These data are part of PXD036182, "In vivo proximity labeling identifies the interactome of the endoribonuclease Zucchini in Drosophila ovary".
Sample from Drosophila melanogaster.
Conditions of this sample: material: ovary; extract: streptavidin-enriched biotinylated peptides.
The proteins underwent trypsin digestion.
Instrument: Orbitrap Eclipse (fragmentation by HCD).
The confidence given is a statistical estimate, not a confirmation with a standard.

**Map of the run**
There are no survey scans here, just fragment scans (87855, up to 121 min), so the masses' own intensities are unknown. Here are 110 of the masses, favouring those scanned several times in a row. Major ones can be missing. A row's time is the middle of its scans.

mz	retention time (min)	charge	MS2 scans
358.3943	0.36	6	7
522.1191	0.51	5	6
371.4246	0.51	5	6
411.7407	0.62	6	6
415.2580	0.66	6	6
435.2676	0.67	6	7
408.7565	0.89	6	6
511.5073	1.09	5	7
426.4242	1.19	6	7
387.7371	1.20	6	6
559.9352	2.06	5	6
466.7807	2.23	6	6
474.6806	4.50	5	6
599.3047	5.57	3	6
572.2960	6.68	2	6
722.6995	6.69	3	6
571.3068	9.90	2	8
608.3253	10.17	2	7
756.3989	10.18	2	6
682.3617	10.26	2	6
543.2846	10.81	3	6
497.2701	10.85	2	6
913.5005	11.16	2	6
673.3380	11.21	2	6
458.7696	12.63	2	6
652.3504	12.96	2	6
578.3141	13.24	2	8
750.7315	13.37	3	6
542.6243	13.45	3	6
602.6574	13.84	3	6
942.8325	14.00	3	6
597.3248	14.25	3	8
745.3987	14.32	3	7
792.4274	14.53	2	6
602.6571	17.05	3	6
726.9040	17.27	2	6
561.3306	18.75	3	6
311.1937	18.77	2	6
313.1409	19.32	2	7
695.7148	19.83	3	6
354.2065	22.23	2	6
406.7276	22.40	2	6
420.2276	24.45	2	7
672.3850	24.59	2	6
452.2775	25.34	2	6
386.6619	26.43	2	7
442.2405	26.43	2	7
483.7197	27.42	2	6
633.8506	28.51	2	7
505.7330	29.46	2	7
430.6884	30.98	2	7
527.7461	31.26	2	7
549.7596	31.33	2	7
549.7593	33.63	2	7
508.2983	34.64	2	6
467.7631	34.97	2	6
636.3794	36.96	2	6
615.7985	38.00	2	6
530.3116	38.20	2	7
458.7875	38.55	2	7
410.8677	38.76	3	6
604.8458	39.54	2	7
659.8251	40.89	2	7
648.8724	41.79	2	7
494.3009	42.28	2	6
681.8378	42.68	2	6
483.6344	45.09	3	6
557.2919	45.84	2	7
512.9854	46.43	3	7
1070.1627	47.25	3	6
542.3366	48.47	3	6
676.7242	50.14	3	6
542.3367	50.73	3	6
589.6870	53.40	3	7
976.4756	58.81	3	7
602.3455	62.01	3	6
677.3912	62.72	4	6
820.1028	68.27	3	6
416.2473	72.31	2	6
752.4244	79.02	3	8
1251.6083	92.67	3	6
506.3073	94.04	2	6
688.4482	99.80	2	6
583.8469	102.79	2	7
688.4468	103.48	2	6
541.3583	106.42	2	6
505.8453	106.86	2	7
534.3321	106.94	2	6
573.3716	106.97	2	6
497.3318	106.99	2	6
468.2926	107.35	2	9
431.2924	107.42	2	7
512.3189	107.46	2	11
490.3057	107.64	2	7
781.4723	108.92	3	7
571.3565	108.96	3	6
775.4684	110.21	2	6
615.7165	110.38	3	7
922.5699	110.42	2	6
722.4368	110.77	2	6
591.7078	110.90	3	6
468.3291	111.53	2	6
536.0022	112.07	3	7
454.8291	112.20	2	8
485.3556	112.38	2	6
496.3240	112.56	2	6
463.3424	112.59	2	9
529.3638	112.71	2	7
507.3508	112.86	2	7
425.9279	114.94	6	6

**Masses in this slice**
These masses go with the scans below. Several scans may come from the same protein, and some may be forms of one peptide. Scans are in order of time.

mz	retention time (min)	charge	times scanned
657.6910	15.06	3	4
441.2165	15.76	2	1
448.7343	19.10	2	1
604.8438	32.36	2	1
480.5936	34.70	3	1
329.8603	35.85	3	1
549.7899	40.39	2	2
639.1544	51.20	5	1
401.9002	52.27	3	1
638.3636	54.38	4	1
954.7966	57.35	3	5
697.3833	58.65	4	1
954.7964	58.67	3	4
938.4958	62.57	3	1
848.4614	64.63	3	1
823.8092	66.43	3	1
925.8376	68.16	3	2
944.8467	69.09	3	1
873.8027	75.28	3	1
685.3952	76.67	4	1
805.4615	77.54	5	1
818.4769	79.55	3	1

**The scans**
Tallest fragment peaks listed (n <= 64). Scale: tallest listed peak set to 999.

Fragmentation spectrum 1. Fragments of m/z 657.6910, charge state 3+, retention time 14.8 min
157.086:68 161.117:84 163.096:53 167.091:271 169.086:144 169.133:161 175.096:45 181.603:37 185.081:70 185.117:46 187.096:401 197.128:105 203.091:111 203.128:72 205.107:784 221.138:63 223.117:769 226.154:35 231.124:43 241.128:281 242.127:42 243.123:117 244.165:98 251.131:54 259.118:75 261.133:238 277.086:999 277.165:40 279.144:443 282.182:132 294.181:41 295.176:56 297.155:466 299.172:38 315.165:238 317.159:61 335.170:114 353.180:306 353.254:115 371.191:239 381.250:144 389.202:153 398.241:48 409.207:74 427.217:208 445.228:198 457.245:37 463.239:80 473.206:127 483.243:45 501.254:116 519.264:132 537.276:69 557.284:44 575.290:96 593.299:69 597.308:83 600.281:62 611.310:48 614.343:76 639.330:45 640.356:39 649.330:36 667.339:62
Peptide: no peptide assigned

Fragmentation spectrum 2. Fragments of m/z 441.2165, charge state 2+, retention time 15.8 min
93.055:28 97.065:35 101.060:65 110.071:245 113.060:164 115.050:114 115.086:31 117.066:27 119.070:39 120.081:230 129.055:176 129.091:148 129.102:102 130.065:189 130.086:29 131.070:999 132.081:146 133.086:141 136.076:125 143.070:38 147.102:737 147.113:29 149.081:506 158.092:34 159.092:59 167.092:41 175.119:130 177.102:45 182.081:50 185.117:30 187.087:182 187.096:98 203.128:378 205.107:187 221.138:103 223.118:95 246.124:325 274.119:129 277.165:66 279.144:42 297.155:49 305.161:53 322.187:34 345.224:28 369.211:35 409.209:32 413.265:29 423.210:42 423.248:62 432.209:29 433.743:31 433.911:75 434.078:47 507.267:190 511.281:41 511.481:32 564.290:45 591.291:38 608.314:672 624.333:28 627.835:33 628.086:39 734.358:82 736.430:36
Peptide: SWTGQFR
Confidence in the match: probable, 90%
Competing matches: none close
Source protein: Large ribosomal subunit protein uL24m (mRpL24, Q9VMY1)
Annotated peaks: 120.08 -> imm. F, 158.09 -> y1-17, 159.09 -> imm. W, 175.12 -> y1, 246.12 -> a2, 274.12 -> b2, 305.16 -> y2-17, 322.19 -> y2, 432.21 -> p-18^2, 507.27 -> y4, 591.29 -> y5-17, 608.31 -> y5

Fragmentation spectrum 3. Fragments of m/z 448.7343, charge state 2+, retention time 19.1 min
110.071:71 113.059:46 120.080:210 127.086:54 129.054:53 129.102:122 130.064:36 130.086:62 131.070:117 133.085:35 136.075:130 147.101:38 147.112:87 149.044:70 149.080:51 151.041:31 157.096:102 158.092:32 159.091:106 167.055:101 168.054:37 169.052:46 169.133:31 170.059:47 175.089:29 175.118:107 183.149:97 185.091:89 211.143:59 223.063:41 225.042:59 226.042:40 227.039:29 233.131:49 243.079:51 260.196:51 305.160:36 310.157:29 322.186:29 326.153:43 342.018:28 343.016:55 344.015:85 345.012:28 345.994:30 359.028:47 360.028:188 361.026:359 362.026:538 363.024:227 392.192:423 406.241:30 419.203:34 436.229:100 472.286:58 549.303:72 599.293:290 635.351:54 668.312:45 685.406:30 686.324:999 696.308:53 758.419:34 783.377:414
Peptide: LPSYNFR
Confidence in the match: confident, 99%
Competing matches: none close
Source protein: LYR motif-containing protein 4 homolog (bcn92, O46098)
Annotated peaks: 120.08 -> imm. F, 136.08 -> imm. Y, 157.10 -> internal PS-28, 158.09 -> y1-17, 175.12 -> y1, 183.15 -> a2, 185.09 -> internal PS, 211.14 -> b2, 305.16 -> y2-17, 322.19 -> y2, 392.19 -> y6^2, 419.20 -> y3-17, 436.23 -> y3, 599.29 -> y4, 668.31 -> y5-18, 686.32 -> y5, 783.38 -> y6

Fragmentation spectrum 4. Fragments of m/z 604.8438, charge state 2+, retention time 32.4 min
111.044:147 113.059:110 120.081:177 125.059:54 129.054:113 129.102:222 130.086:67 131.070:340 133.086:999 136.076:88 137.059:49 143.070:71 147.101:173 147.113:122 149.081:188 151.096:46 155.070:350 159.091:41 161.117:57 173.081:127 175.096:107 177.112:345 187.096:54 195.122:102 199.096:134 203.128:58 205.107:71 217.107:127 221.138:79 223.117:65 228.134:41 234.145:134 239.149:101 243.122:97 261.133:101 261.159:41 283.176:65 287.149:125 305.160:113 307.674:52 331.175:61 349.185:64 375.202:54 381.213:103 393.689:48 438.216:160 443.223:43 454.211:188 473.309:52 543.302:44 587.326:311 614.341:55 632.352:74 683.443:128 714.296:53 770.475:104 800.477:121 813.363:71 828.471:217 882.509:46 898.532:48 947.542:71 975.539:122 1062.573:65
Peptide: RFQLSPVFSK
Confidence in the match: probable, 90%
Competing matches: none close
Source protein: Glycylpeptide N-tetradecanoyltransferase (Nmt, O61613)
Annotated peaks: 120.08 -> imm. F, 129.10 -> y1-18, 130.09 -> y1-17, 147.11 -> y1, 234.15 -> y2, 287.15 -> b2-17, 307.67 -> b5-18^2, 381.21 -> y3, 614.34 -> b5-18, 632.35 -> b5, 800.48 -> a7, 828.47 -> b7, 947.54 -> a8, 975.54 -> b8, 1062.57 -> b9

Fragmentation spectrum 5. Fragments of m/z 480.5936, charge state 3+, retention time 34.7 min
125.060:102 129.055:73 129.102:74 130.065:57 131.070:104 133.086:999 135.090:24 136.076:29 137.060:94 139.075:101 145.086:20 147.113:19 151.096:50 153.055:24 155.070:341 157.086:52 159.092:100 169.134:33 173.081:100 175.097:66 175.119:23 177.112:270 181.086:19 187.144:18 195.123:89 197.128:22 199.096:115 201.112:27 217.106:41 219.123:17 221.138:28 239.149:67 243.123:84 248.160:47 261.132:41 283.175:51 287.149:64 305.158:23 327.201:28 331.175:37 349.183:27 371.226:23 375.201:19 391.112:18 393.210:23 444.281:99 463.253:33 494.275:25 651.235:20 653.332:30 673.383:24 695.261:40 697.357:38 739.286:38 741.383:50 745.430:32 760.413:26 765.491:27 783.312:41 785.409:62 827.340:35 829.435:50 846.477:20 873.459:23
Peptide: KFAFWSTQPVTK
Confidence in the match: probable, 90%
Competing matches: none close
Source protein: Glycylpeptide N-tetradecanoyltransferase (Nmt, O61613)
Annotated peaks: 129.10 -> y1-18, 147.11 -> y1, 159.09 -> imm. W, 248.16 -> y2, 444.28 -> y4, 494.28 -> b4, 673.38 -> y6, 760.41 -> y7

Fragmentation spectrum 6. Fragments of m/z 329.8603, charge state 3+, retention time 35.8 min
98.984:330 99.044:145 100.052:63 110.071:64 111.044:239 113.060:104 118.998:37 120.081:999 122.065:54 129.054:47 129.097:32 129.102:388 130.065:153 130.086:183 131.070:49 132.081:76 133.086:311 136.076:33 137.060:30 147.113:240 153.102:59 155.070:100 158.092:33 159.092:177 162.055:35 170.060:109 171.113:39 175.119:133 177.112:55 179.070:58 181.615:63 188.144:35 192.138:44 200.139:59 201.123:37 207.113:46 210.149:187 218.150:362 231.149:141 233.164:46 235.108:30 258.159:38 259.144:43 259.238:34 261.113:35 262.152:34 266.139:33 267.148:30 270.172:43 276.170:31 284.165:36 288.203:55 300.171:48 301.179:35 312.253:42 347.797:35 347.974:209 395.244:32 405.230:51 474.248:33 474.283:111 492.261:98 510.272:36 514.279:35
Peptide: KFFSFIAK
Confidence in the match: likely, 75%
Competing matches: something else [unlikely, 25%]
Source protein: PTB domain-containing adapter protein ced-6 (ced-6, Q7JUY7), if the peptide is right
Annotated peaks: 120.08 -> imm. F, 129.10 -> y1-18, 130.09 -> y1-17, 147.11 -> y1, 200.14 -> y2-18, 201.12 -> y2-17, 218.15 -> y2, 258.16 -> b2-18, 259.14 -> b2-17, 276.17 -> b2, 395.24 -> a3, 405.23 -> b3-18, 492.26 -> b4-18, 510.27 -> b4

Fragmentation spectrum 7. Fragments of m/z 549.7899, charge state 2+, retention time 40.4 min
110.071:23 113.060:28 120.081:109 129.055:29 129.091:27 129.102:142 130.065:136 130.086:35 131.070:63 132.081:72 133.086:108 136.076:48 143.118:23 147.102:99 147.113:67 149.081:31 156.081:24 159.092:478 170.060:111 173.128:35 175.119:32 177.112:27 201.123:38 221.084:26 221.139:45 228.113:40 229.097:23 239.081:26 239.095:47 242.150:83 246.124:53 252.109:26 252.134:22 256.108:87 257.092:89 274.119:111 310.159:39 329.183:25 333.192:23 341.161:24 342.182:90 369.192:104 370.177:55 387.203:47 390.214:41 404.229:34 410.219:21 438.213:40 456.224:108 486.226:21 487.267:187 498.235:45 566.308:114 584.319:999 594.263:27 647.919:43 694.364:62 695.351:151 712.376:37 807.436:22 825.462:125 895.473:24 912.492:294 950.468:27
Peptide: WSLQPPGWK
Confidence in the match: confident, 99%
Competing matches: none close
Source protein: Glycylpeptide N-tetradecanoyltransferase (Nmt, O61613)
Annotated peaks: 129.10 -> y1-18, 130.09 -> y1-17, 147.11 -> y1, 159.09 -> imm. W, 173.13 -> internal SL-28, 201.12 -> internal SL, 242.15 -> internal LQ, 246.12 -> a2, 252.13 -> internal PPG, 256.11 -> b2-18, 274.12 -> b2, 329.18 -> internal SLQ, 333.19 -> y2, 341.16 -> internal PGW, 369.19 -> b3-18, 387.20 -> b3, 390.21 -> y3, 438.21 -> internal PPGW, 487.27 -> y4, 498.24 -> b4-17, 584.32 -> y5, 695.35 -> y6-17, 712.38 -> y6, 825.46 -> y7, 895.47 -> y8-17, 912.49 -> y8

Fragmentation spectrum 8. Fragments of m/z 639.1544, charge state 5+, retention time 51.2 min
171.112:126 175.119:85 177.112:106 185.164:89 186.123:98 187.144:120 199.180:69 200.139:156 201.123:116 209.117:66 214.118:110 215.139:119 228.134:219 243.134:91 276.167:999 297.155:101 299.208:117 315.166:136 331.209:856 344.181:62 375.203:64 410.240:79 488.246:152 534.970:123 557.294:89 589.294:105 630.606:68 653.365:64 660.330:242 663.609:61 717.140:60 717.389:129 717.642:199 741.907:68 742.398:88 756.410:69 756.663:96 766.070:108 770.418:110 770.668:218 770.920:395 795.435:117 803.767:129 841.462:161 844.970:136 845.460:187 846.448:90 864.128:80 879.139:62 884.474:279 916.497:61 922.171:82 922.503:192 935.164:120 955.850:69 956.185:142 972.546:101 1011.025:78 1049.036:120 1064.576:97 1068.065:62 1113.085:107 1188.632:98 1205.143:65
Peptide: IGGVTLEILAKEGLQRYQLTYGKATPDTR
Confidence in the match: confident, 99%
Competing matches: none close
Source protein: Glutamate synthase [NADH] (Glts, M9NFH8)
Annotated peaks: 171.11 -> b2, 175.12 -> y1, 186.12 -> internal GK, 187.14 -> internal TL-28, 200.14 -> a3, 201.12 -> internal VT, 214.12 -> internal GGV, 215.14 -> internal TL, 228.13 -> b3, 243.13 -> internal LE, 276.17 -> y2, 297.16 -> internal KEG-18, 315.17 -> internal KEG, 344.18 -> internal TLE, 410.24 -> b5-18, 488.25 -> y4, 557.29 -> y14^3, 589.29 -> y5, 660.33 -> y6, 742.40 -> y19^3, 766.07 -> y20^3, 770.42 -> y7-18, 803.77 -> y21^3, 841.46 -> y22^3, 884.47 -> y23^3, 922.17 -> y24^3, 922.50 -> y24^3 iso1, 955.85 -> y25^3, 956.19 -> y25^3 iso1, 1049.04 -> y18^2, 1113.09 -> y19^2, 1205.14 -> y21^2

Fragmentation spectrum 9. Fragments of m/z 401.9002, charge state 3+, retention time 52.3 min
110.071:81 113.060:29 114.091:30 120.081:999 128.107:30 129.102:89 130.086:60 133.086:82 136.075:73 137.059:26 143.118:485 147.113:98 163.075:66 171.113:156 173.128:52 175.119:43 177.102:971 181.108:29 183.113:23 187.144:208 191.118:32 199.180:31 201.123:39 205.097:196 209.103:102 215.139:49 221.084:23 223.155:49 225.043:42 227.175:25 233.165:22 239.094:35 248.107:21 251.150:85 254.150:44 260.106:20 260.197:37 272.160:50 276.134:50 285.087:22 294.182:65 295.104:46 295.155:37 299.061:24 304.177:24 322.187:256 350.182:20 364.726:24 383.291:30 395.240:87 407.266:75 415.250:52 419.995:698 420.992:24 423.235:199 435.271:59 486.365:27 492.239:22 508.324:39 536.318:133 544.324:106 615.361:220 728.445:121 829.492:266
Peptide: GFAVTLAHIFK
Confidence in the match: confident, 99%
Competing matches: none close
Source protein: NADH dehydrogenase (ubiquinone) 23 kDa subunit (ND-23, Q9VF27)
Annotated peaks: 110.07 -> imm. H, 120.08 -> imm. F, 129.10 -> y1-18, 130.09 -> y1-17, 143.12 -> internal AV-28, 147.11 -> y1, 171.11 -> internal AV, 173.13 -> internal VT-28, 177.10 -> a2, 181.11 -> internal AH-28, 183.11 -> internal VT-18, 187.14 -> internal TL-28, 201.12 -> internal VT, 205.10 -> b2, 209.10 -> internal AH, 215.14 -> internal TL, 223.16 -> internal HI-28, 251.15 -> internal HI, 254.15 -> internal AVT-18, 272.16 -> internal AVT, 276.13 -> b3, 294.18 -> y2, 322.19 -> internal LAH, 364.73 -> y6^2, 407.27 -> y3, 415.25 -> y7^2, 423.24 -> internal TLAH, 435.27 -> internal LAHI, 544.32 -> y4, 615.36 -> y5, 728.45 -> y6, 829.49 -> y7

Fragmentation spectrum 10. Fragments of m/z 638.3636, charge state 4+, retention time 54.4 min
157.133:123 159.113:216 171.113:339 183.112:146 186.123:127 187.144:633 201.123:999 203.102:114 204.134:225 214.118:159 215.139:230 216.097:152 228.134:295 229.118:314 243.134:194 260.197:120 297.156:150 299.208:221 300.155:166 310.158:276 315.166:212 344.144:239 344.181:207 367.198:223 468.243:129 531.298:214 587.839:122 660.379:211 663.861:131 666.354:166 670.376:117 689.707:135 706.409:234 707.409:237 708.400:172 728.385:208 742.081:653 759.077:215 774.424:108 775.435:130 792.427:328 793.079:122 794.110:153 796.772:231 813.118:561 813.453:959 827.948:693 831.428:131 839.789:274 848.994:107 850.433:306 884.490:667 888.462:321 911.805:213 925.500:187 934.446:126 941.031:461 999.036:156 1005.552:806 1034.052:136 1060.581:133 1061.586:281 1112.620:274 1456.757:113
Relative to scan 8, the neutral mass is about 641.31 Da lighter. Shared peaks include scan 8's b2 and b3. Moved by the same mass, divided by the ion's charge: scan 8's y18^2 to 728.39 (y12^2 here), y19^2 to 792.43 (y13^2 here), y21^2 to 884.49 (y15^2 here), y24^3 to 708.40 (y18^3 here), y25^3 to 742.08 (y19^3 here).
Peptide: IGGVTLEILAKEGLQRYQLTYGK
Confidence in the match: confident, 99%
Competing matches: none close
Source protein: Glutamate synthase [NADH] (Glts, M9NFH8)
Annotated peaks: 171.11 -> b2, 186.12 -> y2-18, 204.13 -> y2, 214.12 -> internal GGV, 228.13 -> b3, 297.16 -> internal KEG-18, 300.16 -> internal EGL, 315.17 -> internal KEG, 344.18 -> internal TLE, 367.20 -> y3, 468.24 -> y4, 663.86 -> y11^2, 670.38 -> b7, 708.40 -> y18^3, 728.39 -> y12^2, 742.08 -> y19^3, 792.43 -> y13^2, 794.11 -> y21^3, 813.12 -> y22^3, 813.45 -> y22^3 iso1, 827.95 -> y14^2, 884.49 -> y15^2, 941.03 -> y16^2, 1005.55 -> y17^2, 1112.62 -> y19^2

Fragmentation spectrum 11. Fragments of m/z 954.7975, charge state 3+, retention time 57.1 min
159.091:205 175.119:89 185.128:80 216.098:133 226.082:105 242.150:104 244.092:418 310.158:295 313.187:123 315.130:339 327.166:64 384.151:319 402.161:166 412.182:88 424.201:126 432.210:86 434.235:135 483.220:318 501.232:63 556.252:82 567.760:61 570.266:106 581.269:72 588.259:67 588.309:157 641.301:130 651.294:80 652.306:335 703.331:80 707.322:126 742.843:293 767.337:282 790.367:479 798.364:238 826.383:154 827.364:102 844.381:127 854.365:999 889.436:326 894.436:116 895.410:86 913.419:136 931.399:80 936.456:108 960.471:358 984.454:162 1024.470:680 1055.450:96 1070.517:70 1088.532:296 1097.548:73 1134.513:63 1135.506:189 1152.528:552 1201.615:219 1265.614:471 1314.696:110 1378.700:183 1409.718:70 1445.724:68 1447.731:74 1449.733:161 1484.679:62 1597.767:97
Peptide: NEASVSANASK[Biotin]QALLQAVSDAM[Oxidation]ASTR
Confidence in the match: probable, 90%
Competing matches: none close
Source protein: Glycylpeptide N-tetradecanoyltransferase (Nmt, O61613)
Annotated peaks: 175.12 -> y1, 185.13 -> internal AL, 216.10 -> a2, 226.08 -> b2-18, 242.15 -> internal LQ, 244.09 -> b2, 313.19 -> internal QAL, 315.13 -> b3, 384.15 -> b4-18, 402.16 -> b4, 434.24 -> y4, 483.22 -> b5-18, 501.23 -> b5, 567.76 -> y11-18^2, 570.27 -> internal SK[Biotin]Q, 581.27 -> y5, 588.26 -> b6, 588.31 -> y6-64, 652.31 -> y6, 703.33 -> y7-64, 707.32 -> b12^2, 742.84 -> b13^2, 767.34 -> y7, 790.37 -> y8-64, 844.38 -> b9, 854.37 -> y8, 889.44 -> y9-64, 960.47 -> y10-64, 1024.47 -> y10, 1088.53 -> y11-64, 1134.51 -> y11-18, 1135.51 -> y11-17, 1152.53 -> y11, 1201.62 -> y12-64, 1265.61 -> y12, 1314.70 -> y13-64, 1378.70 -> y13, 1449.73 -> y14, 1484.68 -> b13, 1597.77 -> b14

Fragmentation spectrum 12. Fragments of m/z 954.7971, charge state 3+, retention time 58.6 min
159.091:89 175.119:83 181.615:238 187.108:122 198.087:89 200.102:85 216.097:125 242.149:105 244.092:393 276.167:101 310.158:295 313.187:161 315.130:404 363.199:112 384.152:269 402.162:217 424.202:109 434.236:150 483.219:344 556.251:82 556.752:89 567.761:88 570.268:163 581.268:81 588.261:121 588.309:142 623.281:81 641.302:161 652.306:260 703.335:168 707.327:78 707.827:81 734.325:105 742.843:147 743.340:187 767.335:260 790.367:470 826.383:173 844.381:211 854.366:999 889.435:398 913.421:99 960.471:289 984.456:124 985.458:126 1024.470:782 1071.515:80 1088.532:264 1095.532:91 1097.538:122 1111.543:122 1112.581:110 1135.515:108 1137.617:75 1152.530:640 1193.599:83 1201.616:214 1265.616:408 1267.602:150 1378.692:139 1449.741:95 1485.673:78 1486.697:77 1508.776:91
The same precursor as scan 11. The peaks in common include that scan's y6, y7, y8, y10, y11, y12, y13 and y14.
Peptide: NEASVSANASK[Biotin]QALLQAVSDAM[Oxidation]ASTR
Confidence in the match: probable, 90%
Competing matches: none close
Source protein: Glycylpeptide N-tetradecanoyltransferase (Nmt, O61613)
Annotated peaks: 175.12 -> y1, 187.11 -> internal SV, 200.10 -> internal QA, 216.10 -> a2, 242.15 -> internal LQ, 244.09 -> b2, 276.17 -> y2, 313.19 -> internal QAL, 315.13 -> b3, 363.20 -> y3, 384.15 -> b4-18, 402.16 -> b4, 434.24 -> y4, 483.22 -> b5-18, 567.76 -> y11-18^2, 570.27 -> internal SK[Biotin]Q, 581.27 -> y5, 588.26 -> b6, 588.31 -> y6-64, 641.30 -> internal ASK[Biotin]Q, 652.31 -> y6, 703.34 -> y7-64, 707.33 -> b12^2, 707.83 -> b12^2 iso1, 734.33 -> b13-17^2, 742.84 -> b13^2, 743.34 -> b13^2 iso1, 767.34 -> y7, 790.37 -> y8-64, 844.38 -> b9, 854.37 -> y8, 889.44 -> y9-64, 960.47 -> y10-64, 1024.47 -> y10, 1088.53 -> y11-64, 1152.53 -> y11, 1201.62 -> y12-64, 1265.62 -> y12, 1378.69 -> y13, 1449.74 -> y14

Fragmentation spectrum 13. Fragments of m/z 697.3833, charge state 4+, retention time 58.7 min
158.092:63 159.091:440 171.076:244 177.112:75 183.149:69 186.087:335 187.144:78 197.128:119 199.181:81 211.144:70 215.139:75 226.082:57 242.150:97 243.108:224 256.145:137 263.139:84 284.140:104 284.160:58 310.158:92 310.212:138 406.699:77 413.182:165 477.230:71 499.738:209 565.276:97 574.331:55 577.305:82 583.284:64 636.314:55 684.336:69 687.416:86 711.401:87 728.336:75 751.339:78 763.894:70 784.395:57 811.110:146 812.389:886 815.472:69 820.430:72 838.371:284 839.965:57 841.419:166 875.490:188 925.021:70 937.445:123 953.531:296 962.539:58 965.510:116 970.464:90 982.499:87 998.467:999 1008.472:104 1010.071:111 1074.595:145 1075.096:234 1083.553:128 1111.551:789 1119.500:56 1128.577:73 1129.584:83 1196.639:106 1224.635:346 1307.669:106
Peptide: NAGLPWELGVAETHQVLVLNNLRSR
Confidence in the match: probable, 90%
Competing matches: none close
Source protein: Glutamate synthase [NADH] (Glts, M9NFH8)
Annotated peaks: 158.09 -> a2, 159.09 -> imm. W, 186.09 -> b2, 226.08 -> b3-17, 242.15 -> internal AGL, 243.11 -> b3, 413.18 -> internal PWE, 583.28 -> internal PWELG, 751.34 -> b7-17, 811.11 -> y21^3, 839.97 -> y14^2, 875.49 -> y15^2, 925.02 -> y16^2, 953.53 -> y17^2, 1010.07 -> y18^2, 1074.60 -> y19^2, 1075.10 -> y19^2 iso1

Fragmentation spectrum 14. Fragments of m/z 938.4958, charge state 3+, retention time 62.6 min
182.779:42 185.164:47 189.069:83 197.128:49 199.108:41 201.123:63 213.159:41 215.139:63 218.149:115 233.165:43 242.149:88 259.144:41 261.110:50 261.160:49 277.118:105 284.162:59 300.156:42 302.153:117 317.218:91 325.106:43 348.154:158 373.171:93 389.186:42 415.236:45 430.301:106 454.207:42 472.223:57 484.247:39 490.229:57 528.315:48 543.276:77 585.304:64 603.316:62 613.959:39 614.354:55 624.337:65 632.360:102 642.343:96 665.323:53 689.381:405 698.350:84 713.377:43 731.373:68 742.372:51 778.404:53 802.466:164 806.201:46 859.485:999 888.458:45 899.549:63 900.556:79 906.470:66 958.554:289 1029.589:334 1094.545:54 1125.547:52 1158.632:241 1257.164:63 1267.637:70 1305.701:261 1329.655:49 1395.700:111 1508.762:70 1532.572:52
Peptide: MGISTLQSYKSAQIFEAVGLGSDLVAK
Confidence in the match: confident, 99%
Competing matches: none close
Source protein: Glutamate synthase [NADH] (Glts, M9NFH8)
Annotated peaks: 185.16 -> internal LV-28, 189.07 -> b2, 197.13 -> internal TL-18, 201.12 -> y2-17, 213.16 -> internal LV, 215.14 -> internal TL, 218.15 -> y2, 233.17 -> internal IF-28, 242.15 -> internal LQ, 261.16 -> internal IF, 277.12 -> internal FE, 300.16 -> internal EAV, 302.15 -> b3, 317.22 -> y3, 348.15 -> internal FEA, 373.17 -> internal LGSD, 389.19 -> b4, 430.30 -> y4, 472.22 -> b5-18, 490.23 -> b5, 585.30 -> b6-18, 603.32 -> b6, 614.35 -> y6-18, 632.36 -> y6, 689.38 -> y7, 698.35 -> b13^2, 731.37 -> b7, 802.47 -> y8, 859.49 -> y9, 958.55 -> y10, 1029.59 -> y11, 1158.63 -> y12, 1267.64 -> b12, 1305.70 -> y13, 1395.70 -> b13, 1508.76 -> b14

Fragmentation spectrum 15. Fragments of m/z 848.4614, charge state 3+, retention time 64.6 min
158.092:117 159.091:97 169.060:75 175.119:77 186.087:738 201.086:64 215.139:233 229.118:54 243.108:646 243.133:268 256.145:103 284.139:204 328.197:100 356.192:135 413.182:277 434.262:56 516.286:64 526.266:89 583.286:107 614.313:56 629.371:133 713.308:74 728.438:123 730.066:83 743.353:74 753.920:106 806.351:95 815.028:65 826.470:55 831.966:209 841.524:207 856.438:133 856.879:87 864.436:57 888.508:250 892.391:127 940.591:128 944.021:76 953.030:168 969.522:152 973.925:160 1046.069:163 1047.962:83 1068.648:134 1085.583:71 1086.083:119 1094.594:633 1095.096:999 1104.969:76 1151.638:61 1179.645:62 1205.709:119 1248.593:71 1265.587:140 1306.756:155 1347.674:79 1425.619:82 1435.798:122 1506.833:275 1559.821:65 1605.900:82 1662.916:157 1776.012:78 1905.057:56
Compared with scan 13, the neutral mass is about 243.14 Da lighter. The peaks in common include that scan's b2 and b3. Moved by the same mass, divided by the ion's charge: that scan's y15^2 to 753.92 (y13^2 here), y17^2 to 831.97 (y15^2 here), y18^2 to 888.51 (y16^2 here), y19^2 to 953.03 (y17^2 here).
Peptide: NAGLPWELGVAETHQVLVLNNLR
Confidence in the match: confident, 99%
Competing matches: none close
Source protein: Glutamate synthase [NADH] (Glts, M9NFH8)
Annotated peaks: 158.09 -> a2, 159.09 -> imm. W, 169.06 -> b2-17, 175.12 -> y1, 186.09 -> b2, 201.09 -> internal AE, 243.11 -> b3, 256.15 -> internal PW-28, 284.14 -> internal PW, 328.20 -> a4, 356.19 -> b4, 413.18 -> internal PWE, 516.29 -> y4, 526.27 -> internal LPWE, 583.29 -> internal PWELG, 629.37 -> y5, 728.44 -> y6, 753.92 -> y13^2, 831.97 -> y15^2, 841.52 -> y7, 888.51 -> y16^2, 940.59 -> y8, 944.02 -> y17-18^2, 953.03 -> y17^2, 1046.07 -> y18^2, 1068.65 -> y9, 1085.58 -> y19-18^2, 1086.08 -> y19-17^2, 1094.59 -> y19^2, 1095.10 -> y19^2 iso1, 1179.65 -> y21^2, 1205.71 -> y10, 1306.76 -> y11, 1435.80 -> y12, 1506.83 -> y13, 1605.90 -> y14, 1662.92 -> y15, 1776.01 -> y16, 1905.06 -> y17
Looks chimeric with: IEAADDKLIVLDFYATWC[Carbamidomethyl]GPC[Carbamidomethyl]KEMESTVK, 4+, precursor 848.16. Ions: 243.13 -> b2, 434.26 -> y4, 743.35 -> b7, 856.44 -> b8, 969.52 -> b9, 1265.59 -> y11, 1425.62 -> y12

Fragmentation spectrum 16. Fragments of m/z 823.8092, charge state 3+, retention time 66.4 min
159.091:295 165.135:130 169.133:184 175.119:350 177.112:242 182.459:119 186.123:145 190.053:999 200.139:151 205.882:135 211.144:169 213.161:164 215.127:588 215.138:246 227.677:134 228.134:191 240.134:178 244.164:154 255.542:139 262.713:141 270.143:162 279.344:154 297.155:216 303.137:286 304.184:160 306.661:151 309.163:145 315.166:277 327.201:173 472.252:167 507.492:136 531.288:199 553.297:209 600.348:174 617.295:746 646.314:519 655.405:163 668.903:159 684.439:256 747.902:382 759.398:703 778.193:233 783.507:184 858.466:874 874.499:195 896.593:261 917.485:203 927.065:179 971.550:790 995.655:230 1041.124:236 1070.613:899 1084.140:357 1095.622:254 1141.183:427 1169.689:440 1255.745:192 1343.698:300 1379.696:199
Peptide: [Acetyl]-M[Oxidation]LSNLVVTKQKVVLVIDELNR
Confidence in the match: confident, 99%
Competing matches: none close
Source protein: Elongator complex protein 5 (Elp5, Q24050)
Annotated peaks: 175.12 -> y1, 190.05 -> b1, 200.14 -> internal NL-28, 213.16 -> internal LV, 228.13 -> internal NL, 297.16 -> internal LSN-18, 303.14 -> b2, 315.17 -> internal LSN, 327.20 -> internal NLV, 531.29 -> y4, 553.30 -> b5-64, 617.30 -> b5, 646.31 -> y5, 759.40 -> y6, 858.47 -> y7, 927.07 -> y16^2, 971.55 -> y8, 1070.61 -> y9, 1084.14 -> y19^2, 1169.69 -> y10

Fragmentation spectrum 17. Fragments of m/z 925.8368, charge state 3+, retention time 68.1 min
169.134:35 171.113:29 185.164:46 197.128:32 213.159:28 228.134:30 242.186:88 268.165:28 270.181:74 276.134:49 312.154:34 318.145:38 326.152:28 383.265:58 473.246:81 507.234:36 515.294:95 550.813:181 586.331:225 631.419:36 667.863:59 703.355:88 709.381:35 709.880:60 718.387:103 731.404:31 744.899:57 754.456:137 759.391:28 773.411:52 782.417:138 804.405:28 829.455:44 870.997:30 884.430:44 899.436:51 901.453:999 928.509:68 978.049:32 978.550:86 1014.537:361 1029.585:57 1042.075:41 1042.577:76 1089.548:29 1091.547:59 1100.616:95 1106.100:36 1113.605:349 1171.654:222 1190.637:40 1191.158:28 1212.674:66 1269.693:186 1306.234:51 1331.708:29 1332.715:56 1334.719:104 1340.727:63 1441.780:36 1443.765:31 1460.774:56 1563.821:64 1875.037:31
Peptide: RVNLTGIFQAAYTAGVVLPTPVATC[Carbamidomethyl]R
Confidence in the match: confident, 99%
Competing matches: none close
Source protein: Glycylpeptide N-tetradecanoyltransferase (Nmt, O61613)
Annotated peaks: 169.13 -> internal PV-28, 171.11 -> internal GI, 185.16 -> internal VL-28, 197.13 -> internal PV, 213.16 -> internal VL, 228.13 -> internal NL, 268.17 -> internal PVA, 276.13 -> internal FQ, 507.23 -> y4, 515.29 -> b9^2, 550.81 -> b10^2, 586.33 -> b11^2, 667.86 -> b12^2, 703.36 -> y6, 709.38 -> b13-18^2, 709.88 -> b13-17^2, 718.39 -> b13^2, 744.90 -> b14-18^2, 754.46 -> b7, 773.41 -> b15-18^2, 782.42 -> b15^2, 804.41 -> y7, 884.43 -> y8-17, 901.45 -> y8, 1014.54 -> y9, 1029.59 -> b9, 1100.62 -> b10, 1113.61 -> y10, 1171.65 -> b11, 1212.67 -> y11, 1269.69 -> y12, 1334.72 -> b12, 1340.73 -> y13, 1441.78 -> y14, 1563.82 -> b15, 1875.04 -> b18

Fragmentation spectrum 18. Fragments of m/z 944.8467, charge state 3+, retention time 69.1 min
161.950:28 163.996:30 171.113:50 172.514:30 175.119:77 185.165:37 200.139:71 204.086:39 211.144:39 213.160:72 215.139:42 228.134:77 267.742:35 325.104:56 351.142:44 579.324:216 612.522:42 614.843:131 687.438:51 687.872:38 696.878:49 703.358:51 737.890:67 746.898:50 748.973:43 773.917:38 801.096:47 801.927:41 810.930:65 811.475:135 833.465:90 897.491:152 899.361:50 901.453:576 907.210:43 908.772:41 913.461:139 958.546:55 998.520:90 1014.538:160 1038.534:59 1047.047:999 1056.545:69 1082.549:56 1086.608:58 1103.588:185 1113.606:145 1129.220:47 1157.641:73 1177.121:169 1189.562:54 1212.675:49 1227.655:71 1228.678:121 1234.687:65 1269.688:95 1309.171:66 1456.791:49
Peptide: [Carbamidomethyl]-RVNLTGIFQAAYTAGVVLPTPVATC[Carbamidomethyl]R
Confidence in the match: possible, 50%
Competing matches: something else [possible, 50%]
Source protein: Glycylpeptide N-tetradecanoyltransferase (Nmt, O61613), if the peptide is right
Annotated peaks: 175.12 -> y1, 228.13 -> internal AGV, 579.32 -> b10^2, 614.84 -> b11^2, 703.36 -> y6, 737.89 -> b13-18^2, 746.90 -> b13^2, 801.93 -> b15-18^2, 810.93 -> b15^2, 811.48 -> b7, 901.45 -> y8, 958.55 -> b8, 1014.54 -> y9, 1086.61 -> b9, 1113.61 -> y10, 1157.64 -> b10, 1212.68 -> y11, 1228.68 -> b11, 1269.69 -> y12

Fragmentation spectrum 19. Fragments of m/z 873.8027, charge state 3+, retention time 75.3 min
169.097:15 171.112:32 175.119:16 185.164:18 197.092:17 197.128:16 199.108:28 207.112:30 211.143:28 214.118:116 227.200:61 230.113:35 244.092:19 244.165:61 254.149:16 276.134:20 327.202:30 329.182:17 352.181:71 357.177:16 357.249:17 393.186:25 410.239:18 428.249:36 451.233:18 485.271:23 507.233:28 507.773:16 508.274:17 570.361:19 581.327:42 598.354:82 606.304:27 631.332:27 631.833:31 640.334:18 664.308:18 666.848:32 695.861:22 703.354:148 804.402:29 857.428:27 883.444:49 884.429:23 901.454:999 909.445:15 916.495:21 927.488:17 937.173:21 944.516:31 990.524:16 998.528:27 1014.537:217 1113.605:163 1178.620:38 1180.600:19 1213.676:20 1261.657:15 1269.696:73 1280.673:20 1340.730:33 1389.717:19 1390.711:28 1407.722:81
Relative to scan 17, this peptide measures about 156.10 Da lighter. The peaks in common include that scan's y4, y6, y7, y8, y9, y10, y12 and y13. Shifted by that mass: that scan's b7 to 598.35 (b6 here), b10 to 944.52 (b9 here), b12 to 1178.62 (b11 here), b15 to 1407.72 (b14 here).
Peptide: VNLTGIFQAAYTAGVVLPTPVATC[Carbamidomethyl]R
Confidence in the match: confident, 99%
Competing matches: none close
Source protein: Glycylpeptide N-tetradecanoyltransferase (Nmt, O61613)
Annotated peaks: 171.11 -> internal GI, 175.12 -> y1, 197.09 -> b2-17, 197.13 -> internal PV, 199.11 -> internal PT, 211.14 -> internal LP, 214.12 -> b2, 230.11 -> internal TAG, 276.13 -> internal FQ, 327.20 -> b3, 329.18 -> internal NLT, 352.18 -> y6^2, 410.24 -> b4-18, 428.25 -> b4, 451.23 -> y8^2, 485.27 -> b5, 507.23 -> y4, 507.77 -> y9^2, 508.27 -> y9^2 iso1, 570.36 -> a6, 581.33 -> b6-17, 598.35 -> b6, 606.30 -> y5, 703.35 -> y6, 804.40 -> y7, 883.44 -> y8-18, 884.43 -> y8-17, 901.45 -> y8, 927.49 -> b9-17, 944.52 -> b9, 998.53 -> b10-17, 1014.54 -> y9, 1113.61 -> y10, 1178.62 -> b11, 1261.66 -> b12-18, 1269.70 -> y12, 1340.73 -> y13, 1389.72 -> b14-18, 1390.71 -> b14-18 iso1, 1407.72 -> b14

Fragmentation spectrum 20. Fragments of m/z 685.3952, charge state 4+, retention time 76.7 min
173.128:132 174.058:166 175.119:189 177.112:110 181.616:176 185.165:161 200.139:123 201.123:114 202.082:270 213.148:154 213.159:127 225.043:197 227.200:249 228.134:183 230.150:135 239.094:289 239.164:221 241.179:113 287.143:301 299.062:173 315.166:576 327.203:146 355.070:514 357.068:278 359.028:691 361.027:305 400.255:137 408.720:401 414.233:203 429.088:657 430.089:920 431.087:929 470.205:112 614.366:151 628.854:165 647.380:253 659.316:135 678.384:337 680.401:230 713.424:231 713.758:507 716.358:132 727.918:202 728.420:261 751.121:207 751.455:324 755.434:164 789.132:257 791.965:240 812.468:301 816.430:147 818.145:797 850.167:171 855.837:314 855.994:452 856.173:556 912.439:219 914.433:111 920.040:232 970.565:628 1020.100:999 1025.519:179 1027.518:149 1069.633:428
Peptide: [Acetyl]-MLSNLVVTKQKVVLVIDELNRER
Confidence in the match: confident, 99%
Competing matches: none close
Source protein: Elongator complex protein 5 (Elp5, Q24050)
Annotated peaks: 173.13 -> internal LS-28, 174.06 -> b1, 175.12 -> y1, 185.17 -> internal LV-28, 200.14 -> internal NL-28, 201.12 -> internal LS, 202.08 -> internal SN, 213.16 -> internal LV, 228.13 -> internal NL, 230.15 -> internal TK, 287.14 -> b2, 315.17 -> internal LSN, 327.20 -> internal NLV, 408.72 -> y6^2, 414.23 -> internal SNLV, 470.21 -> b4-18, 628.85 -> y10^2, 647.38 -> y16^3, 678.38 -> y11^2, 680.40 -> y17^3, 713.42 -> y18^3, 713.76 -> y18^3 iso1, 727.92 -> y12^2, 728.42 -> y12^2 iso1, 751.12 -> y19^3, 751.46 -> y19^3 iso1, 789.13 -> y20^3, 791.97 -> y13^2, 812.47 -> b21^3, 816.43 -> y6, 818.15 -> y21^3, 855.84 -> y22^3, 855.99 -> y14^2, 856.17 -> y22^3 iso1, 914.43 -> y7-17, 920.04 -> y15^2, 970.57 -> y16^2, 1020.10 -> y17^2, 1027.52 -> y8-17, 1069.63 -> y18^2

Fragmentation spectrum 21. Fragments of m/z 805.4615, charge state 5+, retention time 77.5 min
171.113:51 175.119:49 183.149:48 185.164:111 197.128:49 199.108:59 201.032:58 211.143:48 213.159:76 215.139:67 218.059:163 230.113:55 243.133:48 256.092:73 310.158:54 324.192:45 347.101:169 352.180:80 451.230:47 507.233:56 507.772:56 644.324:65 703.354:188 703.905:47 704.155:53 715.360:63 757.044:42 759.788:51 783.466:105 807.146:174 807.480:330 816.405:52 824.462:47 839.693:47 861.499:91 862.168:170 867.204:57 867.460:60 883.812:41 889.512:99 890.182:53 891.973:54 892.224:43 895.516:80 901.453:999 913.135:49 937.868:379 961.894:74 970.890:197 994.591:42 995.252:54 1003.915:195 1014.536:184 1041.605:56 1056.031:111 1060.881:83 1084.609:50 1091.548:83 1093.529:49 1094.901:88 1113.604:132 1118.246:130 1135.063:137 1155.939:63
Against scan 17, this peptide measures about 1247.78 Da heavier. Shared peaks include that scan's y4, y6, y8, y9 and y10.
Peptide: VAPVLIREITRRVNLTGIFQAAYTAGVVLPTPVATC[Carbamidomethyl]R
Confidence in the match: probable, 90%
Competing matches: none close
Source protein: Glycylpeptide N-tetradecanoyltransferase (Nmt, O61613)
Annotated peaks: 171.11 -> b2, 175.12 -> y1, 183.15 -> internal LP-28, 185.16 -> internal VL-28, 197.13 -> internal PV, 199.11 -> internal PT, 211.14 -> internal LP, 213.16 -> internal VL, 215.14 -> internal IT, 230.11 -> internal TAG, 243.13 -> internal EI, 352.18 -> y6^2, 451.23 -> y8^2, 507.23 -> y4, 507.77 -> y9^2, 703.35 -> y6, 759.79 -> b20^3, 783.47 -> b21^3, 807.15 -> b22^3, 807.48 -> b22^3 iso1, 861.50 -> b23^3, 901.45 -> y8, 937.87 -> b26^3, 970.89 -> b27^3, 1003.92 -> b28^3, 1014.54 -> y9, 1041.61 -> b29^3, 1113.60 -> y10

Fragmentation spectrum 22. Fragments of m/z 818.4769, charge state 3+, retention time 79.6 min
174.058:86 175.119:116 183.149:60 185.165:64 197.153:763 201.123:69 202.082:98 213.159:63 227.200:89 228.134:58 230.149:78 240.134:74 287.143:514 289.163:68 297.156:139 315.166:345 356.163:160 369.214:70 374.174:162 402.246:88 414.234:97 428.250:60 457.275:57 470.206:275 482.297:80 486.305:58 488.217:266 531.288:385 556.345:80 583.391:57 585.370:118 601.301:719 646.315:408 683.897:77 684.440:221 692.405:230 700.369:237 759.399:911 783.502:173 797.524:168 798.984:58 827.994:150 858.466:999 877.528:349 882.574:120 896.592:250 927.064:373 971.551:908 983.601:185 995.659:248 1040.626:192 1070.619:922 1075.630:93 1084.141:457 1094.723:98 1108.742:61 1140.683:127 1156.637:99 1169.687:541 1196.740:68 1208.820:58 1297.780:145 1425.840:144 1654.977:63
Relative to scan 16, the neutral mass is about 16.00 Da lighter. Recurring here: scan 16's y5, y6, y7, y8, y9, y10, y16^2 and y19^2. Moved by the same mass: that scan's b1 to 174.06, b2 to 287.14, b5 to 601.30.
Peptide: [Acetyl]-MLSNLVVTKQKVVLVIDELNR
Confidence in the match: confident, 99%
Competing matches: none close
Source protein: Elongator complex protein 5 (Elp5, Q24050)
Annotated peaks: 174.06 -> b1, 175.12 -> y1, 185.17 -> internal LV-28, 201.12 -> internal LS, 202.08 -> internal SN, 213.16 -> internal LV, 228.13 -> internal NL, 230.15 -> internal TK, 287.14 -> b2, 289.16 -> y2, 297.16 -> internal LSN-18, 315.17 -> internal LSN, 356.16 -> b3-18, 374.17 -> b3, 402.25 -> y3, 414.23 -> internal SNLV, 428.25 -> internal LSNL, 457.28 -> internal VTKQ, 470.21 -> b4-18, 486.31 -> internal TKQK, 488.22 -> b4, 531.29 -> y4, 601.30 -> b5, 646.32 -> y5, 683.90 -> b12-17^2, 692.41 -> b12^2, 700.37 -> b6, 759.40 -> y6, 827.99 -> y14^2, 858.47 -> y7, 877.53 -> y15^2, 927.06 -> y16^2, 971.55 -> y8, 983.60 -> y17^2, 1040.63 -> y18^2, 1070.62 -> y9, 1075.63 -> y19-17^2, 1084.14 -> y19^2, 1140.68 -> y20^2, 1156.64 -> b10, 1169.69 -> y10, 1297.78 -> y11, 1425.84 -> y12, 1654.98 -> y14

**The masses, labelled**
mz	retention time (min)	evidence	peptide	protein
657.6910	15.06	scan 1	no label	-
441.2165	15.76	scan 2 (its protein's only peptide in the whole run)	SWTGQFR	mRpL24 (rests on one peptide)
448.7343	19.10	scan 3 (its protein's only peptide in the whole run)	LPSYNFR	bcn92 (rests on one peptide)
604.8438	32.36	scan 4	RFQLSPVFSK	Nmt
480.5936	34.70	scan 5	KFAFWSTQPVTK	Nmt
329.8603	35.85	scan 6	KFFSFIAK (uncertain)	ced-6, if the peptide is right
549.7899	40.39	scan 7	WSLQPPGWK	Nmt
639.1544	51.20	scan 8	IGGVTLEILAKEGLQRYQLTYGKATPDTR	Glts
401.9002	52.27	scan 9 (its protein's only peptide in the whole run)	GFAVTLAHIFK	ND-23 (rests on one peptide)
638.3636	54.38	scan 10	IGGVTLEILAKEGLQRYQLTYGK	Glts
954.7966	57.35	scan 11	NEASVSANASK[Biotin]QALLQAVSDAM[Oxidation]ASTR	Nmt
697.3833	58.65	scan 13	NAGLPWELGVAETHQVLVLNNLRSR	Glts
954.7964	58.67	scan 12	NEASVSANASK[Biotin]QALLQAVSDAM[Oxidation]ASTR	Nmt
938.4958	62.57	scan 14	MGISTLQSYKSAQIFEAVGLGSDLVAK	Glts
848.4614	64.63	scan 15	NAGLPWELGVAETHQVLVLNNLR	Glts
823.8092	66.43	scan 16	[Acetyl]-M[Oxidation]LSNLVVTKQKVVLVIDELNR	Elp5
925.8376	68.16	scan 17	RVNLTGIFQAAYTAGVVLPTPVATC[Carbamidomethyl]R	Nmt
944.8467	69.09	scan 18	[Carbamidomethyl]-RVNLTGIFQAAYTAGVVLPTPVATC[Carbamidomethyl]R (only a guess)	Nmt, if the peptide is right
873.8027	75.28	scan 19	VNLTGIFQAAYTAGVVLPTPVATC[Carbamidomethyl]R	Nmt
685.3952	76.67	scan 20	[Acetyl]-MLSNLVVTKQKVVLVIDELNRER	Elp5
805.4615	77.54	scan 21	VAPVLIREITRRVNLTGIFQAAYTAGVVLPTPVATC[Carbamidomethyl]R	Nmt
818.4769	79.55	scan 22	[Acetyl]-MLSNLVVTKQKVVLVIDELNR	Elp5

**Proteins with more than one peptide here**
- Scans 4, 5, 7, 11, 12, 17, 19 and 21: 7 peptides of Glycylpeptide N-tetradecanoyltransferase (Nmt, O61613). These scans cover residues 60-85, 90-101, 175-183, 235-271 and 335-344 of its 472 residues. Scan 18 may belong here too.
- Scans 8, 10, 13, 14 and 15: 5 peptides of Glutamate synthase [NADH] (Glts, M9NFH8). These scans cover residues 808-834, 843-871 and 1141-1165 of its 2115 residues.
- Scans 16, 20 and 22: 2 peptides of Elongator complex protein 5 (Elp5, Q24050). These scans cover residues 1-23 of its 262 residues.